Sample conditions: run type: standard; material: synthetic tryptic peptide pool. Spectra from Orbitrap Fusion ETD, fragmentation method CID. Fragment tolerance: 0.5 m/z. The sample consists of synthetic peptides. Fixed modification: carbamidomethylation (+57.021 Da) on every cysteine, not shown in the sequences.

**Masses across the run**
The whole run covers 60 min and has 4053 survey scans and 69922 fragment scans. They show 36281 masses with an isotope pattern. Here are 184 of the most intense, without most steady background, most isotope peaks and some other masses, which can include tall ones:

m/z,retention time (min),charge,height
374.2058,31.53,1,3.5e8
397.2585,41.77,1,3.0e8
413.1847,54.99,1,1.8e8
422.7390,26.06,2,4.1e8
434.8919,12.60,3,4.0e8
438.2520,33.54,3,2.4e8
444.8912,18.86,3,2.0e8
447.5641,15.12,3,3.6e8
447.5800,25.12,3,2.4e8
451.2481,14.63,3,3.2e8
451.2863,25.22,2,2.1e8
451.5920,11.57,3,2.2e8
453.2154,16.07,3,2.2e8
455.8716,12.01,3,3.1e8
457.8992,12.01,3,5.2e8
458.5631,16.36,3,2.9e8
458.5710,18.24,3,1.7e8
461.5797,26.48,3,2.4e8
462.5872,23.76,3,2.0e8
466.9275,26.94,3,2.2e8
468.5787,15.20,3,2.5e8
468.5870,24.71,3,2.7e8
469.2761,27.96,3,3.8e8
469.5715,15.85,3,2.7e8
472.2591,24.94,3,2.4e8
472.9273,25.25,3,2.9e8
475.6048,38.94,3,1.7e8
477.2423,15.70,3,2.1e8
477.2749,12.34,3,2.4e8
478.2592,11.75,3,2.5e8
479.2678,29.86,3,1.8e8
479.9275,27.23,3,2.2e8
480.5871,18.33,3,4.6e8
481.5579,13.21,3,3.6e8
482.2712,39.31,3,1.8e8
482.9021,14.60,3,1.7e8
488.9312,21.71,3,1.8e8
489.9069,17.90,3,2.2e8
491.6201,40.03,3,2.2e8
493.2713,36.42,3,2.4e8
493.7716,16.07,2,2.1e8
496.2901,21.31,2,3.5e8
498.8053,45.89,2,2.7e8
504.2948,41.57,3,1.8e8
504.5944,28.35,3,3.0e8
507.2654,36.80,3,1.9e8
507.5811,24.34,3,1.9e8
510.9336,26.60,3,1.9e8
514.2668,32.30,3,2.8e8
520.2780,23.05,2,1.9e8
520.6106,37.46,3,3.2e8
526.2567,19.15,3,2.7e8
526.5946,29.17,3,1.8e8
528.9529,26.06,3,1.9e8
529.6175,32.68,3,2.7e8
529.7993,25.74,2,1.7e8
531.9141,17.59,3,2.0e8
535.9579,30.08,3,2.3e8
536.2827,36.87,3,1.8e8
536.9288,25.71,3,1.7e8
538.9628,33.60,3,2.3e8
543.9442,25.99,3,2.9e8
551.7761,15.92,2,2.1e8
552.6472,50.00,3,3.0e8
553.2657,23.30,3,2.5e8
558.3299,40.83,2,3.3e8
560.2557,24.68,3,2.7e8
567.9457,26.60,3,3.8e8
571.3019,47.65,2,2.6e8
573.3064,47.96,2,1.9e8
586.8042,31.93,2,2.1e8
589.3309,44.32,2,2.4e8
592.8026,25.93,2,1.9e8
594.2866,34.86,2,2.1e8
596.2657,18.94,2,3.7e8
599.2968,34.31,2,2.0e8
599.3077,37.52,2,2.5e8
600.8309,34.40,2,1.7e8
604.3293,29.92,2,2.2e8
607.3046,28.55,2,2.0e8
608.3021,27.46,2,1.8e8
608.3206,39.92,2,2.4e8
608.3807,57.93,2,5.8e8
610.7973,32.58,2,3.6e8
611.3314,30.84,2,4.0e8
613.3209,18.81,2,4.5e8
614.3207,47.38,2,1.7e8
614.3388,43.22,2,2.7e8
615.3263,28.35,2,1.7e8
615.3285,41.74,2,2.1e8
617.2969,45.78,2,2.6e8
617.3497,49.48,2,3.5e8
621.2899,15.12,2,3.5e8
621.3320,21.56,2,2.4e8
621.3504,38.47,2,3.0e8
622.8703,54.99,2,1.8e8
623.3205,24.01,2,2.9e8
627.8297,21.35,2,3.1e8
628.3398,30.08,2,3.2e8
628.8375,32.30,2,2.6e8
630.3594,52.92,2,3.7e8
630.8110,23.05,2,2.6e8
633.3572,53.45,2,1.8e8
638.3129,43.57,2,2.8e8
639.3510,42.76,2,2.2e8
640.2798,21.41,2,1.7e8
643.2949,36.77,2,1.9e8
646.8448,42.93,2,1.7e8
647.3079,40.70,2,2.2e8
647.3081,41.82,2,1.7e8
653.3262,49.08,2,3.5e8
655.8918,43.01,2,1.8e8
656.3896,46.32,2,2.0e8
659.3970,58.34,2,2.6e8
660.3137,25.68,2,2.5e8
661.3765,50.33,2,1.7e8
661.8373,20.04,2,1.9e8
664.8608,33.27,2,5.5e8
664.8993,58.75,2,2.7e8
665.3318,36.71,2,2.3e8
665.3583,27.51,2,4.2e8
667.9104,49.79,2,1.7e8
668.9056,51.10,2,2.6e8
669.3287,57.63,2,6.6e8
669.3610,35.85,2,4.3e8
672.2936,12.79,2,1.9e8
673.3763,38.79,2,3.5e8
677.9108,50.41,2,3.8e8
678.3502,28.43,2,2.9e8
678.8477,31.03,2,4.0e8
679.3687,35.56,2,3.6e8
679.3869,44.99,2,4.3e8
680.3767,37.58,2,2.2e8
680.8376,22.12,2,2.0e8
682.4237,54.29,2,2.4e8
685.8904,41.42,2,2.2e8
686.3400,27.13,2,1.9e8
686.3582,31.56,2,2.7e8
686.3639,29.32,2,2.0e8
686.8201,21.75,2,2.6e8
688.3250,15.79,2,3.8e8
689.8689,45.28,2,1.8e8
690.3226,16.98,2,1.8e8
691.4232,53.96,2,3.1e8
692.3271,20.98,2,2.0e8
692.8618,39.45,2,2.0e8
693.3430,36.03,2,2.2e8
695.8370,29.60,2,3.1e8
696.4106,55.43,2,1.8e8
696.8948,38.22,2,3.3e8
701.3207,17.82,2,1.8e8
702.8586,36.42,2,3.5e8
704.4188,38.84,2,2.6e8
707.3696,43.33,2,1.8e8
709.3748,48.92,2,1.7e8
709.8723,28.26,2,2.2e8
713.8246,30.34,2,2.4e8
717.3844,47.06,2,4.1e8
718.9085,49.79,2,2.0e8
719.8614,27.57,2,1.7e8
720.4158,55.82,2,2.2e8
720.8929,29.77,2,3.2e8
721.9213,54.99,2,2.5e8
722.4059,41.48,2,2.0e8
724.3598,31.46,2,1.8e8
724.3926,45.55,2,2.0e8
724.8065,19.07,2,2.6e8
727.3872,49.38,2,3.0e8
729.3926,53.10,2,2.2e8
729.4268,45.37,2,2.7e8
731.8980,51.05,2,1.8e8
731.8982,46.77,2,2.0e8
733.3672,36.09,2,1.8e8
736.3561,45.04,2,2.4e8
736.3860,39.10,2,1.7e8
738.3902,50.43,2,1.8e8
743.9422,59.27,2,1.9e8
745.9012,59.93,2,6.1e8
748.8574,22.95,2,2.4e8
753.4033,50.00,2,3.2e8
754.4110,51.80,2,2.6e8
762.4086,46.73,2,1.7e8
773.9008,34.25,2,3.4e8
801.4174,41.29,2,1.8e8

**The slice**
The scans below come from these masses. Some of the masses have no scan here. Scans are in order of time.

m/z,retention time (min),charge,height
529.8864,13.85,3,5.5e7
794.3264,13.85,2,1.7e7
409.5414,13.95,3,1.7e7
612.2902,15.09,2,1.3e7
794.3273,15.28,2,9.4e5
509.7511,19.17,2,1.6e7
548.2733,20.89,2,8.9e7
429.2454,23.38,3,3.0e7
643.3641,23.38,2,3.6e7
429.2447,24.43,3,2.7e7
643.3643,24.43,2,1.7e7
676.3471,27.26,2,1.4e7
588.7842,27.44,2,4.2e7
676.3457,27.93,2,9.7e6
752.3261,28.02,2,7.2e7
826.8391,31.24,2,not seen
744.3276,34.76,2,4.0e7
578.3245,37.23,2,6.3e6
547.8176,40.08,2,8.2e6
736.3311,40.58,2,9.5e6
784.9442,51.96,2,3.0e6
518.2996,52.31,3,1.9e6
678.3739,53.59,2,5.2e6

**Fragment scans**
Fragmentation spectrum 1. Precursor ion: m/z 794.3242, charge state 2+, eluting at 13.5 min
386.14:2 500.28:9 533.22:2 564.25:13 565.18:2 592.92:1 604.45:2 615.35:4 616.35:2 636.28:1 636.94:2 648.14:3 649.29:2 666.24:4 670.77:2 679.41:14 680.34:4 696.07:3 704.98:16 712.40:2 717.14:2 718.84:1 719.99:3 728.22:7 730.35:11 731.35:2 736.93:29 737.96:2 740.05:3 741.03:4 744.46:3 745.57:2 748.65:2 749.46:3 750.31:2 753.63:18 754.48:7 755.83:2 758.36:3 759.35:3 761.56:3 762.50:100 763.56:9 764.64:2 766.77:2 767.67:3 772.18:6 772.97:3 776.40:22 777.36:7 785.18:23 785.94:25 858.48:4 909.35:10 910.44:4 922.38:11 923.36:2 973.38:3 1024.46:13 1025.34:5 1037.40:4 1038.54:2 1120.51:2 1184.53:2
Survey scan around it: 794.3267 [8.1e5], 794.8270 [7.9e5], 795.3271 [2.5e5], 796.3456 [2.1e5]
Peptide matches:
  DNSSFDKDDNQM(+15.99)R, 0.99
Fragment matches:
b4-H2O	386.14
b5-H2O	533.22
y4	564.25
y4 iso1	565.18
b6-H2O	648.14
b6	666.24
y5	679.41
y5 iso1	680.34
y12²⁺	736.93
b7-H2O	776.40
precursor-H2O²⁺	785.18
b8	909.35
b8 iso1	910.44
y7	922.38
y7 iso1	923.36
b9	1024.46
b9 iso1	1025.34
y8	1037.40
y8 iso1	1038.54
b10-H2O	1120.51
y9	1184.53

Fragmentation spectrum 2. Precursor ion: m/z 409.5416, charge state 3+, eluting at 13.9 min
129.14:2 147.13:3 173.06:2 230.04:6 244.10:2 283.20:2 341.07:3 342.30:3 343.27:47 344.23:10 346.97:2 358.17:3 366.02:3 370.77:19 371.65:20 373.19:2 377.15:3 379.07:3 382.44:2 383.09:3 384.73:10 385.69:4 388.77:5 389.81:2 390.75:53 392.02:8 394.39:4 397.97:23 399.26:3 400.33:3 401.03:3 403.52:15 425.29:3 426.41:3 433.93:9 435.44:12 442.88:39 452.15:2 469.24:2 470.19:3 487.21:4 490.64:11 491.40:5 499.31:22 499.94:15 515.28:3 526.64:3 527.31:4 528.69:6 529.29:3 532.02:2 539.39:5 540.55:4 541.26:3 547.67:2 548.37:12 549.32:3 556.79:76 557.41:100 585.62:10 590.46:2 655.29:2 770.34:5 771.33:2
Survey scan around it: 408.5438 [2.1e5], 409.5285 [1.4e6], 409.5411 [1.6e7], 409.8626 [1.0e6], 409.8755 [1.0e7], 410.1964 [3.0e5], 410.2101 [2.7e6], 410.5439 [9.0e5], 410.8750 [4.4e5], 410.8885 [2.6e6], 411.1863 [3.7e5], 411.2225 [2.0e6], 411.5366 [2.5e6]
Peptide matches:
  GNSPNSEPPTPK with an M+2 precursor, 0.65
Fragment matches:
y1	147.13
y2	244.10
b8²⁺	392.02
y8²⁺	435.44
b5	470.19
y10²⁺	527.31
y5	539.39
b6	557.41

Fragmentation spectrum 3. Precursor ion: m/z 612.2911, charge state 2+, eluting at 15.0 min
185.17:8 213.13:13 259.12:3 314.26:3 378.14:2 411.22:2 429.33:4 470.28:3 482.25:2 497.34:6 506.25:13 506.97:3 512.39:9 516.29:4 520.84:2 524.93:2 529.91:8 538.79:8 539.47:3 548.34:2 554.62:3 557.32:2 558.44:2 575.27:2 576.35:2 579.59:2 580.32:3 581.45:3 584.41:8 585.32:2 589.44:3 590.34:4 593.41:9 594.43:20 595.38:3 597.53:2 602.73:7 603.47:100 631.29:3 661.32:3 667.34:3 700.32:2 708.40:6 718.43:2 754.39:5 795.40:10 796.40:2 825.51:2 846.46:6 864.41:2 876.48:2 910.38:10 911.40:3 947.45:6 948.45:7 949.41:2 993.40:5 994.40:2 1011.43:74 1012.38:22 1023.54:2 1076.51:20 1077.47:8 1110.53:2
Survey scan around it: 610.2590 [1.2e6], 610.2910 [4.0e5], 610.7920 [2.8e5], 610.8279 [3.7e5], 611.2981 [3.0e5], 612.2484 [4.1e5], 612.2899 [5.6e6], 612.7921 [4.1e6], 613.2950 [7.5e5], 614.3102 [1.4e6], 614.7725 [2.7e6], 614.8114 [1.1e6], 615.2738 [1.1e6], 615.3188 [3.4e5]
Peptide matches:
  IVTDSDSKTEE, 0.99
Fragment matches:
a2	185.17
b2	213.13
y2-H2O	259.12
b3	314.26
y3	378.14
b4-H2O	411.22
b4	429.33
y4	506.25
b5	516.29
b10²⁺	538.79
y5-H2O	575.27
y5	593.41
precursor-H2O²⁺	603.47
b6	631.29
b7-H2O	700.32
y6	708.40
b7	718.43
y7	795.40
y7 iso1	796.40
b8	846.46
y8	910.38
y8 iso1	911.40
b9	947.45
y9-H2O	993.40
y9	1011.43
y9 iso1	1012.38
b10	1076.51
b10 iso1	1077.47
y10	1110.53

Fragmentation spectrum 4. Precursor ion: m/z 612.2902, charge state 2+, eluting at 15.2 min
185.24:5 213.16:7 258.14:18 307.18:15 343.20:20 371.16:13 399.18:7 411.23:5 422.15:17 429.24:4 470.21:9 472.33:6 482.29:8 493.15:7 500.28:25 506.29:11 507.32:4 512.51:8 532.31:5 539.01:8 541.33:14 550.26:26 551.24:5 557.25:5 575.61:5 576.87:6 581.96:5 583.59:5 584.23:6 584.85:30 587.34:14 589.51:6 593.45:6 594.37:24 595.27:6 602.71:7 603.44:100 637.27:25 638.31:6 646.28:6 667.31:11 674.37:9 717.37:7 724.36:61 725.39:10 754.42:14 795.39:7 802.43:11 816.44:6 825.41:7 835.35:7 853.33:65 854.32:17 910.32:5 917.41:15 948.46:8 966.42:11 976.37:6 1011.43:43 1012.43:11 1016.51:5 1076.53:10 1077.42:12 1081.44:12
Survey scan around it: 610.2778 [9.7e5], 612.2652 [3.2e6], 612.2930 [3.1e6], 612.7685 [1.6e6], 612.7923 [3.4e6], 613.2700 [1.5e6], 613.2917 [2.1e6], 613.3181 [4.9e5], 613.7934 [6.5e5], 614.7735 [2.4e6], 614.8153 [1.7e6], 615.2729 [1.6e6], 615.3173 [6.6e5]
The same precursor as scan 3 and at about the same time. Recurring here: scan 3's b4, b10, b10²⁺, y4, y5, y7, y8 and y9.
Peptide matches:
  IVTDSDSKTEE, 0.99
Fragment matches:
a2	185.24
b2	213.16
b4-H2O	411.23
b4	429.24
y4	506.29
y4 iso1	507.32
b10²⁺	539.01
y5	593.45
precursor-H2O²⁺	603.44
y7	795.39
y8	910.32
y9	1011.43
y9 iso1	1012.43
b10	1076.53

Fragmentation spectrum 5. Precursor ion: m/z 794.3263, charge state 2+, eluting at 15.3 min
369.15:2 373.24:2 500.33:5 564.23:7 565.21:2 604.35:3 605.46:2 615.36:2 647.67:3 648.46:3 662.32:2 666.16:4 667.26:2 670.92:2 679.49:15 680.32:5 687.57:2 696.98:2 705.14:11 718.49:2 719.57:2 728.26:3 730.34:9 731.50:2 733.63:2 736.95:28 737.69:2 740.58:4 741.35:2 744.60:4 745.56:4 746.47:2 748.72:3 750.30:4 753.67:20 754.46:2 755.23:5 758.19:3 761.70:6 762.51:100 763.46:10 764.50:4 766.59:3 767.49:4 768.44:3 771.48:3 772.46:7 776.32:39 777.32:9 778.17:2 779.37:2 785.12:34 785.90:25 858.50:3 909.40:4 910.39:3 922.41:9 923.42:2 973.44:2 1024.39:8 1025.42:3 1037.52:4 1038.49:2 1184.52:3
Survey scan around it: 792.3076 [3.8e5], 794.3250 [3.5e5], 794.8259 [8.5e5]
The same precursor as scan 1, but 2 min later. The peaks in common include that scan's b6, b8, b9, y4, y7, y8, y9 and y12²⁺.
Peptide matches:
  DNSSFDKDDNQM(+15.99)R, 0.99
Fragment matches:
y4	564.23
y4 iso1	565.21
b6	666.16
b6 iso1	667.26
y12²⁺	736.95
b7-H2O	776.32
precursor-H2O²⁺	785.12
b8	909.40
b8 iso1	910.39
y7	922.41
y7 iso1	923.42
b9	1024.39
b9 iso1	1025.42
y8	1037.52
y8 iso1	1038.49
y9	1184.52

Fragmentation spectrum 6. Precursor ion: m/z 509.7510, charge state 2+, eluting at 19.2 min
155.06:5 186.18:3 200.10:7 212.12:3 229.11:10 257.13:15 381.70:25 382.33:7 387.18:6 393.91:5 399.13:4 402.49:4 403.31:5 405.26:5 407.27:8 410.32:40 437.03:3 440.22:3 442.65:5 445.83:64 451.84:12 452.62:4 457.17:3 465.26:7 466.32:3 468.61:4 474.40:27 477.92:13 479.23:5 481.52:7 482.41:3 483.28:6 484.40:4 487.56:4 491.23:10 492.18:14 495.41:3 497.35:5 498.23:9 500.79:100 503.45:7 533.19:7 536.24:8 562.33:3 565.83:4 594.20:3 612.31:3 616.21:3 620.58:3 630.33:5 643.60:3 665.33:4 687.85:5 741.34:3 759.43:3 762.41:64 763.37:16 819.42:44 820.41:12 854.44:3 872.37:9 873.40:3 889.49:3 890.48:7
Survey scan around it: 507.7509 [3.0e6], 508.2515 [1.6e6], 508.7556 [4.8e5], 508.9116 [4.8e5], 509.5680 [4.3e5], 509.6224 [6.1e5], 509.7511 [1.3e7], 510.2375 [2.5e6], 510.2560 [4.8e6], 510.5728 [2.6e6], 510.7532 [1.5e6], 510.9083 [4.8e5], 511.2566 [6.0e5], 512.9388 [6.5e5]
Peptide matches:
  AGAGPEEM(+15.99)LK, 0.99
Fragment matches:
b3	200.10
a4	229.11
b4	257.13
y6²⁺	381.70
y3	407.27
y7²⁺	410.32
y8²⁺	445.83
b6-H2O	465.26
b6-H2O iso1	466.32
y9²⁺	474.40
b6	483.28
precursor-H2O²⁺	500.79
y4	536.24
b7-H2O	594.20
b7	612.31
y5	665.33
b8-H2O	741.34
b8	759.43
y6	762.41
y6 iso1	763.37
y7	819.42
y7 iso1	820.41
b9-H2O	854.44
b9	872.37
y8	890.48

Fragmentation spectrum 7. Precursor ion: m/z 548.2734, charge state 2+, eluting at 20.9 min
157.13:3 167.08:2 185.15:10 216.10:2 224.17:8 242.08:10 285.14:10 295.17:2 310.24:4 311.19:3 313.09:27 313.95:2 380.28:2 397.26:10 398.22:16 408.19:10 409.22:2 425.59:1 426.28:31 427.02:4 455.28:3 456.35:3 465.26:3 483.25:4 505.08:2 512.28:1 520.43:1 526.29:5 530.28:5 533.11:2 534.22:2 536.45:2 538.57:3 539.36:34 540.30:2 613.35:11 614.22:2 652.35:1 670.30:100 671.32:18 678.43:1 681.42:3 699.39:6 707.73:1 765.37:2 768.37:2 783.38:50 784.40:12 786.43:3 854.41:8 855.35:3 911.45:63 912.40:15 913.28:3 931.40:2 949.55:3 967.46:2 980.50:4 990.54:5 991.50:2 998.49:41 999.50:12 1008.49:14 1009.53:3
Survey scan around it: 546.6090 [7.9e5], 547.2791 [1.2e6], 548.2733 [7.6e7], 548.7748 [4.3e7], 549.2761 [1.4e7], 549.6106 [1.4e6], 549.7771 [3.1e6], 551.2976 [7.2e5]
Peptide matches:
  PSGALGSESYK, 0.99
Fragment matches:
a2	157.13
b2-H2O	167.08
b2	185.15
b3-H2O	224.17
b3	242.08
a4	285.14
b4-H2O	295.17
y2	310.24
b4	313.09
y3-NH3	380.28
y3	397.26
a5	398.22
b5-H2O	408.19
b5	426.28
a6	455.28
y9²⁺	456.35
b6-H2O	465.26
b6	483.25
y4	526.29
precursor-H2O²⁺	539.36
y5	613.35
y5 iso1	614.22
y6-H2O	652.35
y6	670.30
y6 iso1	671.32
b8-H2O	681.42
b8	699.39
y7-H2O	765.37
b9-H2O	768.37
y7	783.38
y7 iso1	784.40
b9	786.43
y8	854.41
y8 iso1	855.35
y9	911.45
y9 iso1	912.40
b10-H2O	931.40
b10	949.55
y10-H2O	980.50
y10	998.49
y10 iso1	999.50

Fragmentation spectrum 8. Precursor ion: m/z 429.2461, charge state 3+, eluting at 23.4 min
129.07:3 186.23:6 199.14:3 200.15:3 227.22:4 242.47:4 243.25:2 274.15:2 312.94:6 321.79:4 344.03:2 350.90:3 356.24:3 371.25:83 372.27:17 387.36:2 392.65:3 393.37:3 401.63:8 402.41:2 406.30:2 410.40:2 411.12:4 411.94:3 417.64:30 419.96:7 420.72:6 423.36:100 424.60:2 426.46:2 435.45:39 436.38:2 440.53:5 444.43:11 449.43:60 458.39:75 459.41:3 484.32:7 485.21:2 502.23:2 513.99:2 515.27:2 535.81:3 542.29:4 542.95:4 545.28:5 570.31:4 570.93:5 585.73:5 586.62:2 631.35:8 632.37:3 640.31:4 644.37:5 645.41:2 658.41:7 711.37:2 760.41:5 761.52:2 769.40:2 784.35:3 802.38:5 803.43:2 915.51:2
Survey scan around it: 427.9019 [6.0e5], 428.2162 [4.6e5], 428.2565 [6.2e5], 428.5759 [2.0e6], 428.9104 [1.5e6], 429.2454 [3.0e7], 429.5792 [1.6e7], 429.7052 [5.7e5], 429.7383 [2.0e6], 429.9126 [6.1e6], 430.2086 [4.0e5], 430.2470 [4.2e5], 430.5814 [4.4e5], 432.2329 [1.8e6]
Peptide matches:
  KIESGEGTIPVR, 0.99
Fragment matches:
y2	274.15
y6²⁺	321.79
y3 or b3	371.25
precursor-H2O³⁺	423.36
b9-H2O²⁺ or y9-H2O²⁺	449.43
y9²⁺ or b9²⁺	458.39
y4	484.32
y4 iso1	485.21
b5	515.27
b6	644.37
b6 iso1	645.41
b8-H2O	784.35
b8	802.38
b8 iso1	803.43

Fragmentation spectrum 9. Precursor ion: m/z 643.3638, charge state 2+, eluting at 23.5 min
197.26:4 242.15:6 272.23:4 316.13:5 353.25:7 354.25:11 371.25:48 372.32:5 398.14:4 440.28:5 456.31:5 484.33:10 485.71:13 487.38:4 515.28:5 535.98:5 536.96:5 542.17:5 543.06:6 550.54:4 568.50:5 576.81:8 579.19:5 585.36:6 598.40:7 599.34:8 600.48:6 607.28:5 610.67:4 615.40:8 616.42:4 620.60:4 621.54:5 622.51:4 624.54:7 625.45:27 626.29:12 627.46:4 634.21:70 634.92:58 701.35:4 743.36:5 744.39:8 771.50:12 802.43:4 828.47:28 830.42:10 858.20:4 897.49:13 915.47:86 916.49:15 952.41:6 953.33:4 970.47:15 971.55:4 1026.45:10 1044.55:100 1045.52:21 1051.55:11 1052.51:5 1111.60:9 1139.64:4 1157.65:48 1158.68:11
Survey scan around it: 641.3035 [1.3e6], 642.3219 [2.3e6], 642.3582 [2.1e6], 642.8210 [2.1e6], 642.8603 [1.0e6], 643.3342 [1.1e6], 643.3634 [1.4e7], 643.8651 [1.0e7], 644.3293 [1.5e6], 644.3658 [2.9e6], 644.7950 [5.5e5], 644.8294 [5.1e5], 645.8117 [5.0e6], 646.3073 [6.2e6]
Same neutral mass as scan 8, in a different charge state and at about the same time. Recurring here: that scan's b5, b8 and y4.
Peptide matches:
  KIESGEGTIPVR, 0.99
Fragment matches:
b2	242.15
b3-NH3 or y3-NH3	354.25
y3 or b3	371.25
b4-H2O	440.28
y4	484.33
a5	487.38
b5	515.28
y5	585.36
y6-NH3	625.45
precursor-H2O²⁺	634.21
b7	701.35
y7	771.50
b8	802.43
y8	828.47
b9-H2O or y9-H2O	897.49
y9	915.47
y9 iso1	916.49
y10-H2O	1026.45
y10	1044.55
y10 iso1	1045.52
b11	1111.60
y11-H2O	1139.64
y11	1157.65
y11 iso1	1158.68

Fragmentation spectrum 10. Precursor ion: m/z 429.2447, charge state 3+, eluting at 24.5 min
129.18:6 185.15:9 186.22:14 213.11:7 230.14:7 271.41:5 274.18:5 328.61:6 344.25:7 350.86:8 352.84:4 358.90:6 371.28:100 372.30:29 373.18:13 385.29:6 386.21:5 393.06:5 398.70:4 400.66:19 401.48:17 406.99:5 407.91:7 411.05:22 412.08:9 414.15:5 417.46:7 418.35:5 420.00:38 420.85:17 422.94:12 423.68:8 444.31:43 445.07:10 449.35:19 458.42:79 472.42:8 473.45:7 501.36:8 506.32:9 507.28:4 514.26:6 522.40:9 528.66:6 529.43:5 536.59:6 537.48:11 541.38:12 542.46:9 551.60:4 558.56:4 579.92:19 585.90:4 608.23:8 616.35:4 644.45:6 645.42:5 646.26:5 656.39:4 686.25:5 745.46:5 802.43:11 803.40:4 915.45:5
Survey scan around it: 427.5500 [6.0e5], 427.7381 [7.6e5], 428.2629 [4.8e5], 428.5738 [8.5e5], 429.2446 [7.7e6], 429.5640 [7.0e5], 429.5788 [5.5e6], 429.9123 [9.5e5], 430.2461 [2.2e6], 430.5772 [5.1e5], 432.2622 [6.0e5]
Same precursor as scan 8. The peaks in common include that scan's b6, b8 and y2.
Peptide matches:
  KIESGEGTIPVR, 0.85
  KIESGETGIPVR, 0.05
Fragment matches, taking the likeliest candidate:
b3²⁺ or y3²⁺	186.22
y2	274.18
y3 or b3	371.28
b9-H2O²⁺ or y9-H2O²⁺	449.35
b6	644.45
b8	802.43
b8 iso1	803.40

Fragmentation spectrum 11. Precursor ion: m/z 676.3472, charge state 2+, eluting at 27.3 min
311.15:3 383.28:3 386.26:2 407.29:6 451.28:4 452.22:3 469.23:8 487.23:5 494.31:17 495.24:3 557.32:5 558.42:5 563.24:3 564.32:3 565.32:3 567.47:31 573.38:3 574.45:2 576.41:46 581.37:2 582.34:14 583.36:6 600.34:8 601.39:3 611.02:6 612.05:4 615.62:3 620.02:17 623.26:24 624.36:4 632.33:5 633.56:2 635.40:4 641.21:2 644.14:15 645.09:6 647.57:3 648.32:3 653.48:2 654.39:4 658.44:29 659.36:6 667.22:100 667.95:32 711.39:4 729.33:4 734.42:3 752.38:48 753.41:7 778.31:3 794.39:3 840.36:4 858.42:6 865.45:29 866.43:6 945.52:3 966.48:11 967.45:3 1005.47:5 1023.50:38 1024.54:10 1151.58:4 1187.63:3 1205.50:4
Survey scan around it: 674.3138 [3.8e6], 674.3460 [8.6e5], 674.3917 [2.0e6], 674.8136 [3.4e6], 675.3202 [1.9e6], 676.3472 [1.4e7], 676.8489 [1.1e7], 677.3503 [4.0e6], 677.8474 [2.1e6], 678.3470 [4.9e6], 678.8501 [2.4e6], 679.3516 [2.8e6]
Peptide matches:
  ISQGTIEESM(+15.99)LK, 0.99
Fragment matches:
b3-H2O	311.15
b4	386.26
y3	407.29
b5-H2O	469.23
b5	487.23
y4	494.31
y4 iso1	495.24
y10-H2O²⁺	567.47
y10²⁺	576.41
b6-H2O	582.34
b6	600.34
b6 iso1	601.39
y11²⁺	620.02
y5	623.26
y5 iso1	624.36
precursor-H2O²⁺	667.22
b7-H2O	711.39
b7	729.33
y6-H2O	734.42
y6	752.38
y6 iso1	753.41
b8-H2O	840.36
b8	858.42
y7	865.45
y7 iso1	866.43
b9	945.52
y8	966.48
y8 iso1	967.45
y9-H2O	1005.47
y9	1023.50
y9 iso1	1024.54
y10	1151.58
b11-H2O	1187.63
b11	1205.50

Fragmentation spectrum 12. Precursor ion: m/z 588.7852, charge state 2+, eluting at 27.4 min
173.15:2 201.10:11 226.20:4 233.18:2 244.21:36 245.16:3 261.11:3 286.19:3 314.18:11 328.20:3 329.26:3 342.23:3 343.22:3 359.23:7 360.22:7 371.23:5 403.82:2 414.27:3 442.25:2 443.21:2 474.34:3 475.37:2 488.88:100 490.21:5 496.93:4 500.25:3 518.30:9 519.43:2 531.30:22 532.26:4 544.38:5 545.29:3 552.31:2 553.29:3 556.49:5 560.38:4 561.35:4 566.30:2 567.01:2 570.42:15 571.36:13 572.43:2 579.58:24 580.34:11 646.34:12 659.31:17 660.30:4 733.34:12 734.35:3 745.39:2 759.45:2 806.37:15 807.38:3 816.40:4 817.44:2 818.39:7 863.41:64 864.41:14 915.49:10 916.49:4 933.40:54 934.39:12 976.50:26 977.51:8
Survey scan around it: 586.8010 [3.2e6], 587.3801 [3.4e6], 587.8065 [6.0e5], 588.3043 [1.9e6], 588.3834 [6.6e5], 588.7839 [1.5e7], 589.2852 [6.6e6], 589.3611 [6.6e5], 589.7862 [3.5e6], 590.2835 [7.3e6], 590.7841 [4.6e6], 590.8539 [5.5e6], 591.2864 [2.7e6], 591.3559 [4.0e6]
Peptide matches:
  AEIGFQGDDPK, 0.99
Fragment matches:
a2	173.15
b2	201.10
y2-H2O	226.20
y2	244.21
a3	286.19
b3	314.18
y3-NH3	342.23
a4	343.22
y3	359.23
b4	371.23
y4	474.34
y9²⁺	488.88
b5-H2O	500.25
b5	518.30
b5 iso1	519.43
y5	531.30
y5 iso1	532.26
y10²⁺	553.29
precursor-H2O²⁺	579.58
b6	646.34
y6	659.31
y6 iso1	660.30
y7	806.37
y7 iso1	807.38
b8	818.39
y8	863.41
y8 iso1	864.41
b9-H2O	915.49
b9	933.40
b9 iso1	934.39
y9	976.50
y9 iso1	977.51

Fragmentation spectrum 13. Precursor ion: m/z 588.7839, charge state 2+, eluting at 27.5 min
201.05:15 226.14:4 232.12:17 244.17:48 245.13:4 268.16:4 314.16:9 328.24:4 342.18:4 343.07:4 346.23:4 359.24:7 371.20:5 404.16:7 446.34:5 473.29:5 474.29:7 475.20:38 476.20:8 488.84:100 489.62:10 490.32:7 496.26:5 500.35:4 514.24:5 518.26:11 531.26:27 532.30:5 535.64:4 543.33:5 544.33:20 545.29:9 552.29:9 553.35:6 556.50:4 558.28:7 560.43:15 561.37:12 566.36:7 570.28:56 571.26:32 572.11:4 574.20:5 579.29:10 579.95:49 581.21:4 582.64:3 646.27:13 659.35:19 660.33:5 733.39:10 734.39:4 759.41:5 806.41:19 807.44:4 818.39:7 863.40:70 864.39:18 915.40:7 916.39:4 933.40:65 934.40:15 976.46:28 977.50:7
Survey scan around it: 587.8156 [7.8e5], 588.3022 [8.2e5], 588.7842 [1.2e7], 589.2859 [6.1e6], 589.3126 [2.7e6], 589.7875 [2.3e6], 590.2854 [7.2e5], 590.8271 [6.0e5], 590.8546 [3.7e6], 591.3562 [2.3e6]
The same precursor as scan 12 and at about the same time. Shared peaks include scan 12's y3, y4, y5, y6, y7, y8, y9 and y9²⁺.
Peptide matches:
  AEIGFQGDDPK, 0.99
Fragment matches:
b2	201.05
y2-H2O	226.14
y2	244.17
b3	314.16
y3-NH3	342.18
y3	359.24
b4	371.20
y4	474.29
y9²⁺	488.84
a5	490.32
y5-NH3	514.24
b5	518.26
y5	531.26
y5 iso1	532.30
y10-H2O²⁺	544.33
precursor-H2O²⁺	579.95
b6	646.27
y6	659.35
y6 iso1	660.33
y7	806.41
y7 iso1	807.44
b8	818.39
y8	863.40
y8 iso1	864.39
b9-H2O	915.40
b9	933.40
b9 iso1	934.40
y9	976.46
y9 iso1	977.50

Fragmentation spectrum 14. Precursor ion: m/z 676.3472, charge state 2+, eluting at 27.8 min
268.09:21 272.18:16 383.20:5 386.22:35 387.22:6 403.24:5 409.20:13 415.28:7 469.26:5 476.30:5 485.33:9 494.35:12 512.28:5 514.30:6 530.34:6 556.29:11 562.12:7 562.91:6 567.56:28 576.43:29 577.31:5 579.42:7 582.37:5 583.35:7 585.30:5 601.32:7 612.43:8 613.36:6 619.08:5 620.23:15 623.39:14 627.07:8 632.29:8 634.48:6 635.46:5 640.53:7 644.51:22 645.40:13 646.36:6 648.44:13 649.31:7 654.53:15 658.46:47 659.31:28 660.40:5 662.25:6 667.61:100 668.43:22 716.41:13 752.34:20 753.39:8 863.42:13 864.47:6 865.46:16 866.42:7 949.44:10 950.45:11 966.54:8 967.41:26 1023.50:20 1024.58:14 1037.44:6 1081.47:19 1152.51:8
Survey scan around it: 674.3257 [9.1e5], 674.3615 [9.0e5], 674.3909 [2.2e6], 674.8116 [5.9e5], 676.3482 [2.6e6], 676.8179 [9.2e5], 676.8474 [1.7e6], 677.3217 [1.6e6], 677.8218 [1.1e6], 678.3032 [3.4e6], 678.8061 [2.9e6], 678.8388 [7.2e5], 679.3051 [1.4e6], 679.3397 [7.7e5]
Same precursor as scan 11 and at about the same time. Shared peaks include scan 11's b4, y4, y5, y6, y7, y8, y9 and y10²⁺.
Peptide matches:
  ISQGTIEESM(+15.99)LK, 0.99
Fragment matches:
b4	386.22
b4 iso1	387.22
b5-H2O	469.26
y4-H2O	476.30
y4	494.35
y9²⁺	512.28
y10²⁺	576.43
b6-H2O	582.37
b6-NH3	583.35
y5	623.39
precursor-H2O²⁺	667.61
y6	752.34
y6 iso1	753.39
y7	865.46
y7 iso1	866.42
y8-NH3	949.44
y8	966.54
y9	1023.50
y9 iso1	1024.58

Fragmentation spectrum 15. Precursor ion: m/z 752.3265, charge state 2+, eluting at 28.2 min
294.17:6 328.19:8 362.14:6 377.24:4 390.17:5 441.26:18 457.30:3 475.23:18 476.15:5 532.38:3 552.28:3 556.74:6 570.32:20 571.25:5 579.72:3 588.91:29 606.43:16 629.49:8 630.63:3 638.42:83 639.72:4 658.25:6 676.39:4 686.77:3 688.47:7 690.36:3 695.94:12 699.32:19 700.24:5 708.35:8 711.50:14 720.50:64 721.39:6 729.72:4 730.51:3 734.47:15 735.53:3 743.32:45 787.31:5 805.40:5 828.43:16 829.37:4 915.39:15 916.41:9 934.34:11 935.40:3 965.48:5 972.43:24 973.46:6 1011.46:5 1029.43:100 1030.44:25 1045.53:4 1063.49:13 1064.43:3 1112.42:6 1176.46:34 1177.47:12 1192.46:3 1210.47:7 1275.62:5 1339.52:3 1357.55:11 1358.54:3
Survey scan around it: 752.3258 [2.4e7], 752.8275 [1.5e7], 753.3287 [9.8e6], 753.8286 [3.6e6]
Peptide matches:
  IDVM(+15.99)GGSEEEFM(+15.99)K, 0.99
Fragment matches:
y2	294.17
b3	328.19
y3	441.26
b4-H2O	457.30
b4	475.23
b4 iso1	476.15
b5	532.38
y4-H2O	552.28
y4	570.32
y10²⁺	588.91
y11-H2O²⁺	629.49
y11²⁺	638.42
b7-H2O	658.25
b7	676.39
y12²⁺	695.94
y5	699.32
y5 iso1	700.24
precursor-H2O²⁺	743.32
b8-H2O	787.31
b8	805.40
y6	828.43
y6 iso1	829.37
y7	915.39
b9	934.34
b9 iso1	935.40
y8	972.43
y8 iso1	973.46
y9-H2O	1011.46
y9	1029.43
y9 iso1	1030.44
b10-H2O	1045.53
b10	1063.49
b10 iso1	1064.43
y10	1176.46
y10 iso1	1177.47
b11-H2O	1192.46
b11	1210.47
y11	1275.62
b12-H2O	1339.52
b12	1357.55
b12 iso1	1358.54

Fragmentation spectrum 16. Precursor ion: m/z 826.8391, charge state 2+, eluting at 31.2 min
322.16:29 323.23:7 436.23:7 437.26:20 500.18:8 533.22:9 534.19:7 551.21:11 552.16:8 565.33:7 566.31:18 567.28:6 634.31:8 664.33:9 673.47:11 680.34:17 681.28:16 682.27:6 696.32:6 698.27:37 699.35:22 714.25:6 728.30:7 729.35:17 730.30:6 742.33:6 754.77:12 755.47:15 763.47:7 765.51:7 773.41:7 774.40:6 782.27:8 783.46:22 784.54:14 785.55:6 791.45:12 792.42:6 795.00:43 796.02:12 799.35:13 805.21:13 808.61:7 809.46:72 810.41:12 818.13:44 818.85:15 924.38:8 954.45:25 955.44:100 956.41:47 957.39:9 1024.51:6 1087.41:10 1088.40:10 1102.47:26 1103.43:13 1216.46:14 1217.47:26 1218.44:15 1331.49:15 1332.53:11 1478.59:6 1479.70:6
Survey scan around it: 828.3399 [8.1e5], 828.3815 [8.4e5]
Peptide matches:
  SGYQDM(+15.99)PEYEN(+0.98)FR, 0.99
Fragment matches:
y2	322.16
b4	436.23
y3	437.26
b5-H2O	533.22
b5	551.21
y4	566.31
y4 iso1	567.28
y10-H2O²⁺	664.33
y10²⁺	673.47
b6-H2O	680.34
b6	698.27
b6 iso1	699.35
y5	729.35
y5 iso1	730.30
y11²⁺	754.77
y12²⁺	783.46
precursor-H2O²⁺	818.13
b8	924.38
y7	955.44
y7 iso1	956.41
b9	1087.41
y8	1102.47
y8 iso1	1103.43
b10	1216.46
y9	1217.47
y9 iso1	1218.44
b11	1331.49
b11 iso1	1332.53
b12	1478.59
b12 iso1	1479.70

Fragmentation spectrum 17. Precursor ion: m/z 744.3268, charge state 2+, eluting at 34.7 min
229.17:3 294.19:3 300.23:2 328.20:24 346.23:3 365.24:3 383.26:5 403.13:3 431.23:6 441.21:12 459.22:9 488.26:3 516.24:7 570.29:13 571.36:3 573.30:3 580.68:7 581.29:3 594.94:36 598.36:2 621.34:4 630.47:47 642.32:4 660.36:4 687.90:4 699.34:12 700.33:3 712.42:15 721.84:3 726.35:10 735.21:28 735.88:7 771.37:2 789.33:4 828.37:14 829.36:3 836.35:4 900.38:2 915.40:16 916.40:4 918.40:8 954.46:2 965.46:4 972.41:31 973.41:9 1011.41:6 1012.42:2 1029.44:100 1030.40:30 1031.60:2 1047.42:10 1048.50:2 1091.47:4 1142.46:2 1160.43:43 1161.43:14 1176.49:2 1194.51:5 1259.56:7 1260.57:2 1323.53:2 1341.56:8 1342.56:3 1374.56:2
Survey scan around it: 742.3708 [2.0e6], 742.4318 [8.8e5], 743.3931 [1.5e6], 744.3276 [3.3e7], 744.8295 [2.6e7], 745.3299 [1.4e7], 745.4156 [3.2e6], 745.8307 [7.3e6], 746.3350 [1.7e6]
Against scan 15, this peptide measures about 16.00 Da lighter. The peaks in common include scan 15's b3, y2, y4, y5, y6, y7, y8 and y9. Shifted by that mass: scan 15's b4 to 459.22, b5 to 516.24, b7 to 660.36, b8 to 789.33, b9 to 918.40.
Peptide matches:
  IDVMGGSEEEFM(+15.99)K, 0.99
Fragment matches:
b2	229.17
y2	294.19
a3	300.23
b3	328.20
a4	431.23
y3 or b4-H2O	441.21
b4	459.22
a5	488.26
b5	516.24
y4	570.29
y4 iso1	571.36
b6	573.30
y11²⁺	630.47
b7-H2O	642.32
b7	660.36
y12²⁺	687.90
y5	699.34
y5 iso1	700.33
precursor-H2O²⁺	735.21
b8-H2O	771.37
b8	789.33
y6	828.37
y6 iso1	829.36
b9-H2O	900.38
y7	915.40
y7 iso1	916.40
b9	918.40
y8-H2O	954.46
y8	972.41
y8 iso1	973.41
y9-H2O	1011.41
y9	1029.44
y9 iso1	1030.40
b10	1047.42
b10 iso1	1048.50
y10-H2O	1142.46
y10	1160.43
y10 iso1	1161.43
b11-H2O	1176.49
b11	1194.51
y11	1259.56
y11 iso1	1260.57
b12-H2O	1323.53
b12	1341.56
b12 iso1	1342.56
y12	1374.56

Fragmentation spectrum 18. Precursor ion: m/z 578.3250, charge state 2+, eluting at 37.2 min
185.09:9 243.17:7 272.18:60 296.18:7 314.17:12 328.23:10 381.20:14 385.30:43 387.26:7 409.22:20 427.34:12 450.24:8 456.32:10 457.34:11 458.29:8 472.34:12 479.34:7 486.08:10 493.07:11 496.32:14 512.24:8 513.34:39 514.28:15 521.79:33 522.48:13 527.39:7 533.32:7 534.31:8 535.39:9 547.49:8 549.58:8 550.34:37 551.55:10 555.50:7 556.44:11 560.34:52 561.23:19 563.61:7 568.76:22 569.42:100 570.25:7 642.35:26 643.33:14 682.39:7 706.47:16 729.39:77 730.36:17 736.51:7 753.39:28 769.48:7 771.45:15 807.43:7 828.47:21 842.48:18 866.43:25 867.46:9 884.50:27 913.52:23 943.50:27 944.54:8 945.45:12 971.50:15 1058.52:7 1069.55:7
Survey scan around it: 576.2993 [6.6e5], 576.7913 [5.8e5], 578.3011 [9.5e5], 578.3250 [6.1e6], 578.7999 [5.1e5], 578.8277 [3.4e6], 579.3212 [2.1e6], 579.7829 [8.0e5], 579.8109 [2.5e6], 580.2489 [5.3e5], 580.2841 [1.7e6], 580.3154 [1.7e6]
Peptide matches:
  ELALSEGALPR, 0.99
Fragment matches:
b2	243.17
y2	272.18
b3-H2O	296.18
b3	314.17
y3	385.30
b4-H2O	409.22
b4	427.34
y4	456.32
y9²⁺	457.34
b5-H2O or y5-NH3	496.32
y5	513.34
precursor-H2O²⁺	569.42
y6	642.35
b7-H2O	682.39
y7	729.39
y7 iso1	730.36
b8-H2O	753.39
b8	771.45
y8	842.48
b9-H2O	866.43
b9-H2O iso1	867.46
b9	884.50
y9	913.52

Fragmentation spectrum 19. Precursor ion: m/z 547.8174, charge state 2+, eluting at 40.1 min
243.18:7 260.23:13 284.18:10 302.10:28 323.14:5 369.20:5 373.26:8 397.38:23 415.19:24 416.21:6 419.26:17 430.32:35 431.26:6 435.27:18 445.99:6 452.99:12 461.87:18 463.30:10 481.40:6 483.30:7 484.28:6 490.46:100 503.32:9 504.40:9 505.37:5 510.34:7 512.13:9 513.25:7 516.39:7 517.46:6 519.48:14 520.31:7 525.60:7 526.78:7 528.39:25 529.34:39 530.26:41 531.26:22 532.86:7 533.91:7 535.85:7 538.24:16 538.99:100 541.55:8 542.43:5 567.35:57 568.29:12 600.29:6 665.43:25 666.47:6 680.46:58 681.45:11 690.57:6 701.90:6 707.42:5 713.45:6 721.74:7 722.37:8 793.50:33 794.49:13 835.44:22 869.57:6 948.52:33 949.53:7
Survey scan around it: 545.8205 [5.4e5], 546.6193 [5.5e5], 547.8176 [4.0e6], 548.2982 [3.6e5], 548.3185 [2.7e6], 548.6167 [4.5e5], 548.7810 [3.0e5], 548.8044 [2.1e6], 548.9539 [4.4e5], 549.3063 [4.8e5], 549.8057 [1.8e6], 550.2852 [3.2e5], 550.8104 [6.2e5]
Peptide matches:
  DGELLHGILK, 0.99
Fragment matches:
y2-NH3	243.18
y2	260.23
b3-H2O or y5²⁺	284.18
b3	302.10
y3	373.26
y7²⁺	397.38
b4	415.19
b4 iso1	416.21
y4	430.32
y4 iso1	431.26
y8-H2O²⁺	452.99
y8²⁺	461.87
y9²⁺	490.46
b5-H2O	510.34
b5	528.39
precursor-H2O²⁺	538.99
y5	567.35
y5 iso1	568.29
b6	665.43
b6 iso1	666.47
y6	680.46
y6 iso1	681.45
b7	722.37
y7	793.50
y7 iso1	794.49
b8	835.44
b9	948.52
b9 iso1	949.53

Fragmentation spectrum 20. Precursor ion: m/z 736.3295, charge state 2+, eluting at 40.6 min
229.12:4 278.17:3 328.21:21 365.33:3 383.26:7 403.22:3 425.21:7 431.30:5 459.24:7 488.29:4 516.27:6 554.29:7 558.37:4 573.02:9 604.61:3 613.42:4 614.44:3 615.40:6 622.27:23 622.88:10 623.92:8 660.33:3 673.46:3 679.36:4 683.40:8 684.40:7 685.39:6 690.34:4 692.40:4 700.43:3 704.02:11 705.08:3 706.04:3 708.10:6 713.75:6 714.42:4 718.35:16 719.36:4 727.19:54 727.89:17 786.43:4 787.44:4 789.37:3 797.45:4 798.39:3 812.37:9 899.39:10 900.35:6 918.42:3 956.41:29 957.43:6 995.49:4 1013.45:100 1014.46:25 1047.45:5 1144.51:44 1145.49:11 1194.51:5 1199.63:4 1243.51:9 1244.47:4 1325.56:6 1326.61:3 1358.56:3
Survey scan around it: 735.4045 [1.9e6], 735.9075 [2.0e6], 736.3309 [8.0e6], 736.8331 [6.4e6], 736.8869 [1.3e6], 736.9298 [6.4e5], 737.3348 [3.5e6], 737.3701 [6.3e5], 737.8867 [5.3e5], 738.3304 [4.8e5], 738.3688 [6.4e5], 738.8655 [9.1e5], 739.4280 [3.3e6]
Against scan 17, this peptide measures about 15.99 Da lighter. The peaks in common include that scan's b3, b4, b5, b7, b8, b9, b10 and b11. Shifted by that mass: that scan's b12 to 1325.56, y2 to 278.17, y4 to 554.29, y5 to 683.40, y6 to 812.37.
Peptide matches:
  IDVMGGSEEEFMK, 0.99
Fragment matches:
b2	229.12
y2	278.17
b3	328.21
y3	425.21
a4	431.30
b4	459.24
a5	488.29
b5	516.27
y4	554.29
y10²⁺	573.02
y11²⁺	622.27
b7	660.33
y5	683.40
precursor-H2O²⁺	727.19
b8	789.37
y6	812.37
y7	899.39
b9	918.42
y8	956.41
y8 iso1	957.43
y9-H2O	995.49
y9	1013.45
y9 iso1	1014.46
b10	1047.45
y10	1144.51
y10 iso1	1145.49
b11	1194.51
y11	1243.51
y11 iso1	1244.47
b12	1325.56
b12 iso1	1326.61
y12	1358.56

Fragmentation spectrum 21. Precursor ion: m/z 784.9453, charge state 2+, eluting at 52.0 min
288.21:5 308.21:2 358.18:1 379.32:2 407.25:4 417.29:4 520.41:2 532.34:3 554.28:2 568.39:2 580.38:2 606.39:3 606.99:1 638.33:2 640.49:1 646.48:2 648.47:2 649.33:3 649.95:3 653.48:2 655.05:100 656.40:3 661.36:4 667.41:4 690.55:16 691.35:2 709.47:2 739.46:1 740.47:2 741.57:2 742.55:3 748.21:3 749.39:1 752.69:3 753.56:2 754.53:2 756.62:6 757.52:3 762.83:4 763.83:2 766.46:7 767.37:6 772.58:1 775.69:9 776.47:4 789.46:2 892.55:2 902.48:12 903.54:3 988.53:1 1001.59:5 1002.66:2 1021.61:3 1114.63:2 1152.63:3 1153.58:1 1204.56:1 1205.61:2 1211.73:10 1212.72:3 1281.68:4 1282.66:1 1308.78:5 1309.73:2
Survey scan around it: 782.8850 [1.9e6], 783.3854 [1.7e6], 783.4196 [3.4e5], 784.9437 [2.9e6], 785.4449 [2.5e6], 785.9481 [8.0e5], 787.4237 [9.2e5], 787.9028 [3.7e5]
Peptide matches:
  (+42.01)-FAPPLVIKEDELR, 0.85
Fragment matches:
y2	288.21
y3	417.29
y4	532.34
b5	568.39
y10²⁺	606.39
b6-H2O	649.33
y11²⁺	655.05
y5	661.36
b6	667.41
y12²⁺	690.55
precursor-H2O²⁺	775.69
y7	902.48
y7 iso1	903.54
y8	1001.59
y8 iso1	1002.66
b10	1152.63
b10 iso1	1153.58
y10	1211.73
y10 iso1	1212.72
b11	1281.68
b11 iso1	1282.66
y11	1308.78
y11 iso1	1309.73

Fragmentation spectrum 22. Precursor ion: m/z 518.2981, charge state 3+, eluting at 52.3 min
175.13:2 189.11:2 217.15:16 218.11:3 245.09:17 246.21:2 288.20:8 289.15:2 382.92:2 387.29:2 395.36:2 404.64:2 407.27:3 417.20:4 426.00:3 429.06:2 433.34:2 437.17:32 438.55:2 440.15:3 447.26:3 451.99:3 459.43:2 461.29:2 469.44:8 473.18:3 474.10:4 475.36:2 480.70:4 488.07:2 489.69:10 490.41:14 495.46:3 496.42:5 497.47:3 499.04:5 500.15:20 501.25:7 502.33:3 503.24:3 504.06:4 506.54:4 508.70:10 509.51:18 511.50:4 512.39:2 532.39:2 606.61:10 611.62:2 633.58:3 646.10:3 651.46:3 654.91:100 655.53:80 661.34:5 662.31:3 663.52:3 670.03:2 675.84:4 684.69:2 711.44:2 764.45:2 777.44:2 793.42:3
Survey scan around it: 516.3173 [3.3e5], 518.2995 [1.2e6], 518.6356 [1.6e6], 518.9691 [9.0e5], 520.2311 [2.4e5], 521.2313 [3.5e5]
Compared with scan 21, this peptide measures about 16.00 Da lighter. Shared peaks include scan 21's y2, y3, y4, y5, y10²⁺ and y11²⁺. Shifted by that mass: scan 21's b6 to 651.46.
Peptide matches:
  (+26.02)-FAPPLVIKEDELR, 0.85
Fragment matches:
y1	175.13
a2	217.15
b2	245.09
y2	288.20
y3	417.20
y11³⁺	437.17
y4	532.39
y10²⁺	606.61
b6	651.46
y11²⁺	654.91
y5	661.34
y5 iso1	662.31
b7	764.45

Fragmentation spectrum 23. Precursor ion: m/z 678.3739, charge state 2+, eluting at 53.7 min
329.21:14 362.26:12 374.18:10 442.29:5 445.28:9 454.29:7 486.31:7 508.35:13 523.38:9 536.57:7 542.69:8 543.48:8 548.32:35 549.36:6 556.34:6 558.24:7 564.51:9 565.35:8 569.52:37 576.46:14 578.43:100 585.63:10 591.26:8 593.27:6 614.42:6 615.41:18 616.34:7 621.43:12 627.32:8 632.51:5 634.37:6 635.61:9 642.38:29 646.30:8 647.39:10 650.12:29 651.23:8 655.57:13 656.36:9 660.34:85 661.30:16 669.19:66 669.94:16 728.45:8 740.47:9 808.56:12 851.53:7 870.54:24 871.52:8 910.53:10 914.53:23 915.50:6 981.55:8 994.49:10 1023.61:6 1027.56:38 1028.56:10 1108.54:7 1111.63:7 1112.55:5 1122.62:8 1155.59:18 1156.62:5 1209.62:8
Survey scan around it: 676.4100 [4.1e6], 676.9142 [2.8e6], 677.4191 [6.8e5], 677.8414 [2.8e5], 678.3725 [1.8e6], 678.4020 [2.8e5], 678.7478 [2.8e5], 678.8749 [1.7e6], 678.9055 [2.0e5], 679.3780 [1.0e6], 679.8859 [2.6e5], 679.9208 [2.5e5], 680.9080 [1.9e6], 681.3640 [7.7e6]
Peptide matches:
  SIQLD(-18.01)GLVWGASK, 0.80
Fragment matches:
b3	329.21
y4	362.26
b4	442.29
y5	548.32
y5 iso1	549.36
y11-H2O²⁺	569.52
y11²⁺	578.43
y6	647.39
precursor-H2O²⁺	669.19
b8	808.56
y9	914.53
y9 iso1	915.50
b9	994.49
a10	1023.61
y10	1027.56
y10 iso1	1028.56
b11	1122.62
y11	1155.59
y11 iso1	1156.62
b12	1209.62

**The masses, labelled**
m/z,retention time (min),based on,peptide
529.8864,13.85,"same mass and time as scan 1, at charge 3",DNSSFDKDDNQM(+15.99)R
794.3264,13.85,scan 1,DNSSFDKDDNQM(+15.99)R
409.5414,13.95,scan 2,GNSPNSEPPTPK with an M+2 precursor (uncertain)
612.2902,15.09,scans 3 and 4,IVTDSDSKTEE
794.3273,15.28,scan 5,DNSSFDKDDNQM(+15.99)R
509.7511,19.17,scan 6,AGAGPEEM(+15.99)LK
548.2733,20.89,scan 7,PSGALGSESYK
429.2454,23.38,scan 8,KIESGEGTIPVR
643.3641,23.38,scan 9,KIESGEGTIPVR
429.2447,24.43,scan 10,KIESGEGTIPVR
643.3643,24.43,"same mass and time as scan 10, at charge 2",KIESGEGTIPVR
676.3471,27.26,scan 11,ISQGTIEESM(+15.99)LK
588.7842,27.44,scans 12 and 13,AEIGFQGDDPK
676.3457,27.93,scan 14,ISQGTIEESM(+15.99)LK
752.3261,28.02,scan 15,IDVM(+15.99)GGSEEEFM(+15.99)K
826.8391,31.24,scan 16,SGYQDM(+15.99)PEYEN(+0.98)FR
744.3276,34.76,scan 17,IDVMGGSEEEFM(+15.99)K
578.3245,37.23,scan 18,ELALSEGALPR
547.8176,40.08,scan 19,DGELLHGILK
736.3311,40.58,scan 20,IDVMGGSEEEFMK
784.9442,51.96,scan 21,(+42.01)-FAPPLVIKEDELR
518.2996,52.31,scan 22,(+26.02)-FAPPLVIKEDELR
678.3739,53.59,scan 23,SIQLD(-18.01)GLVWGASK (uncertain)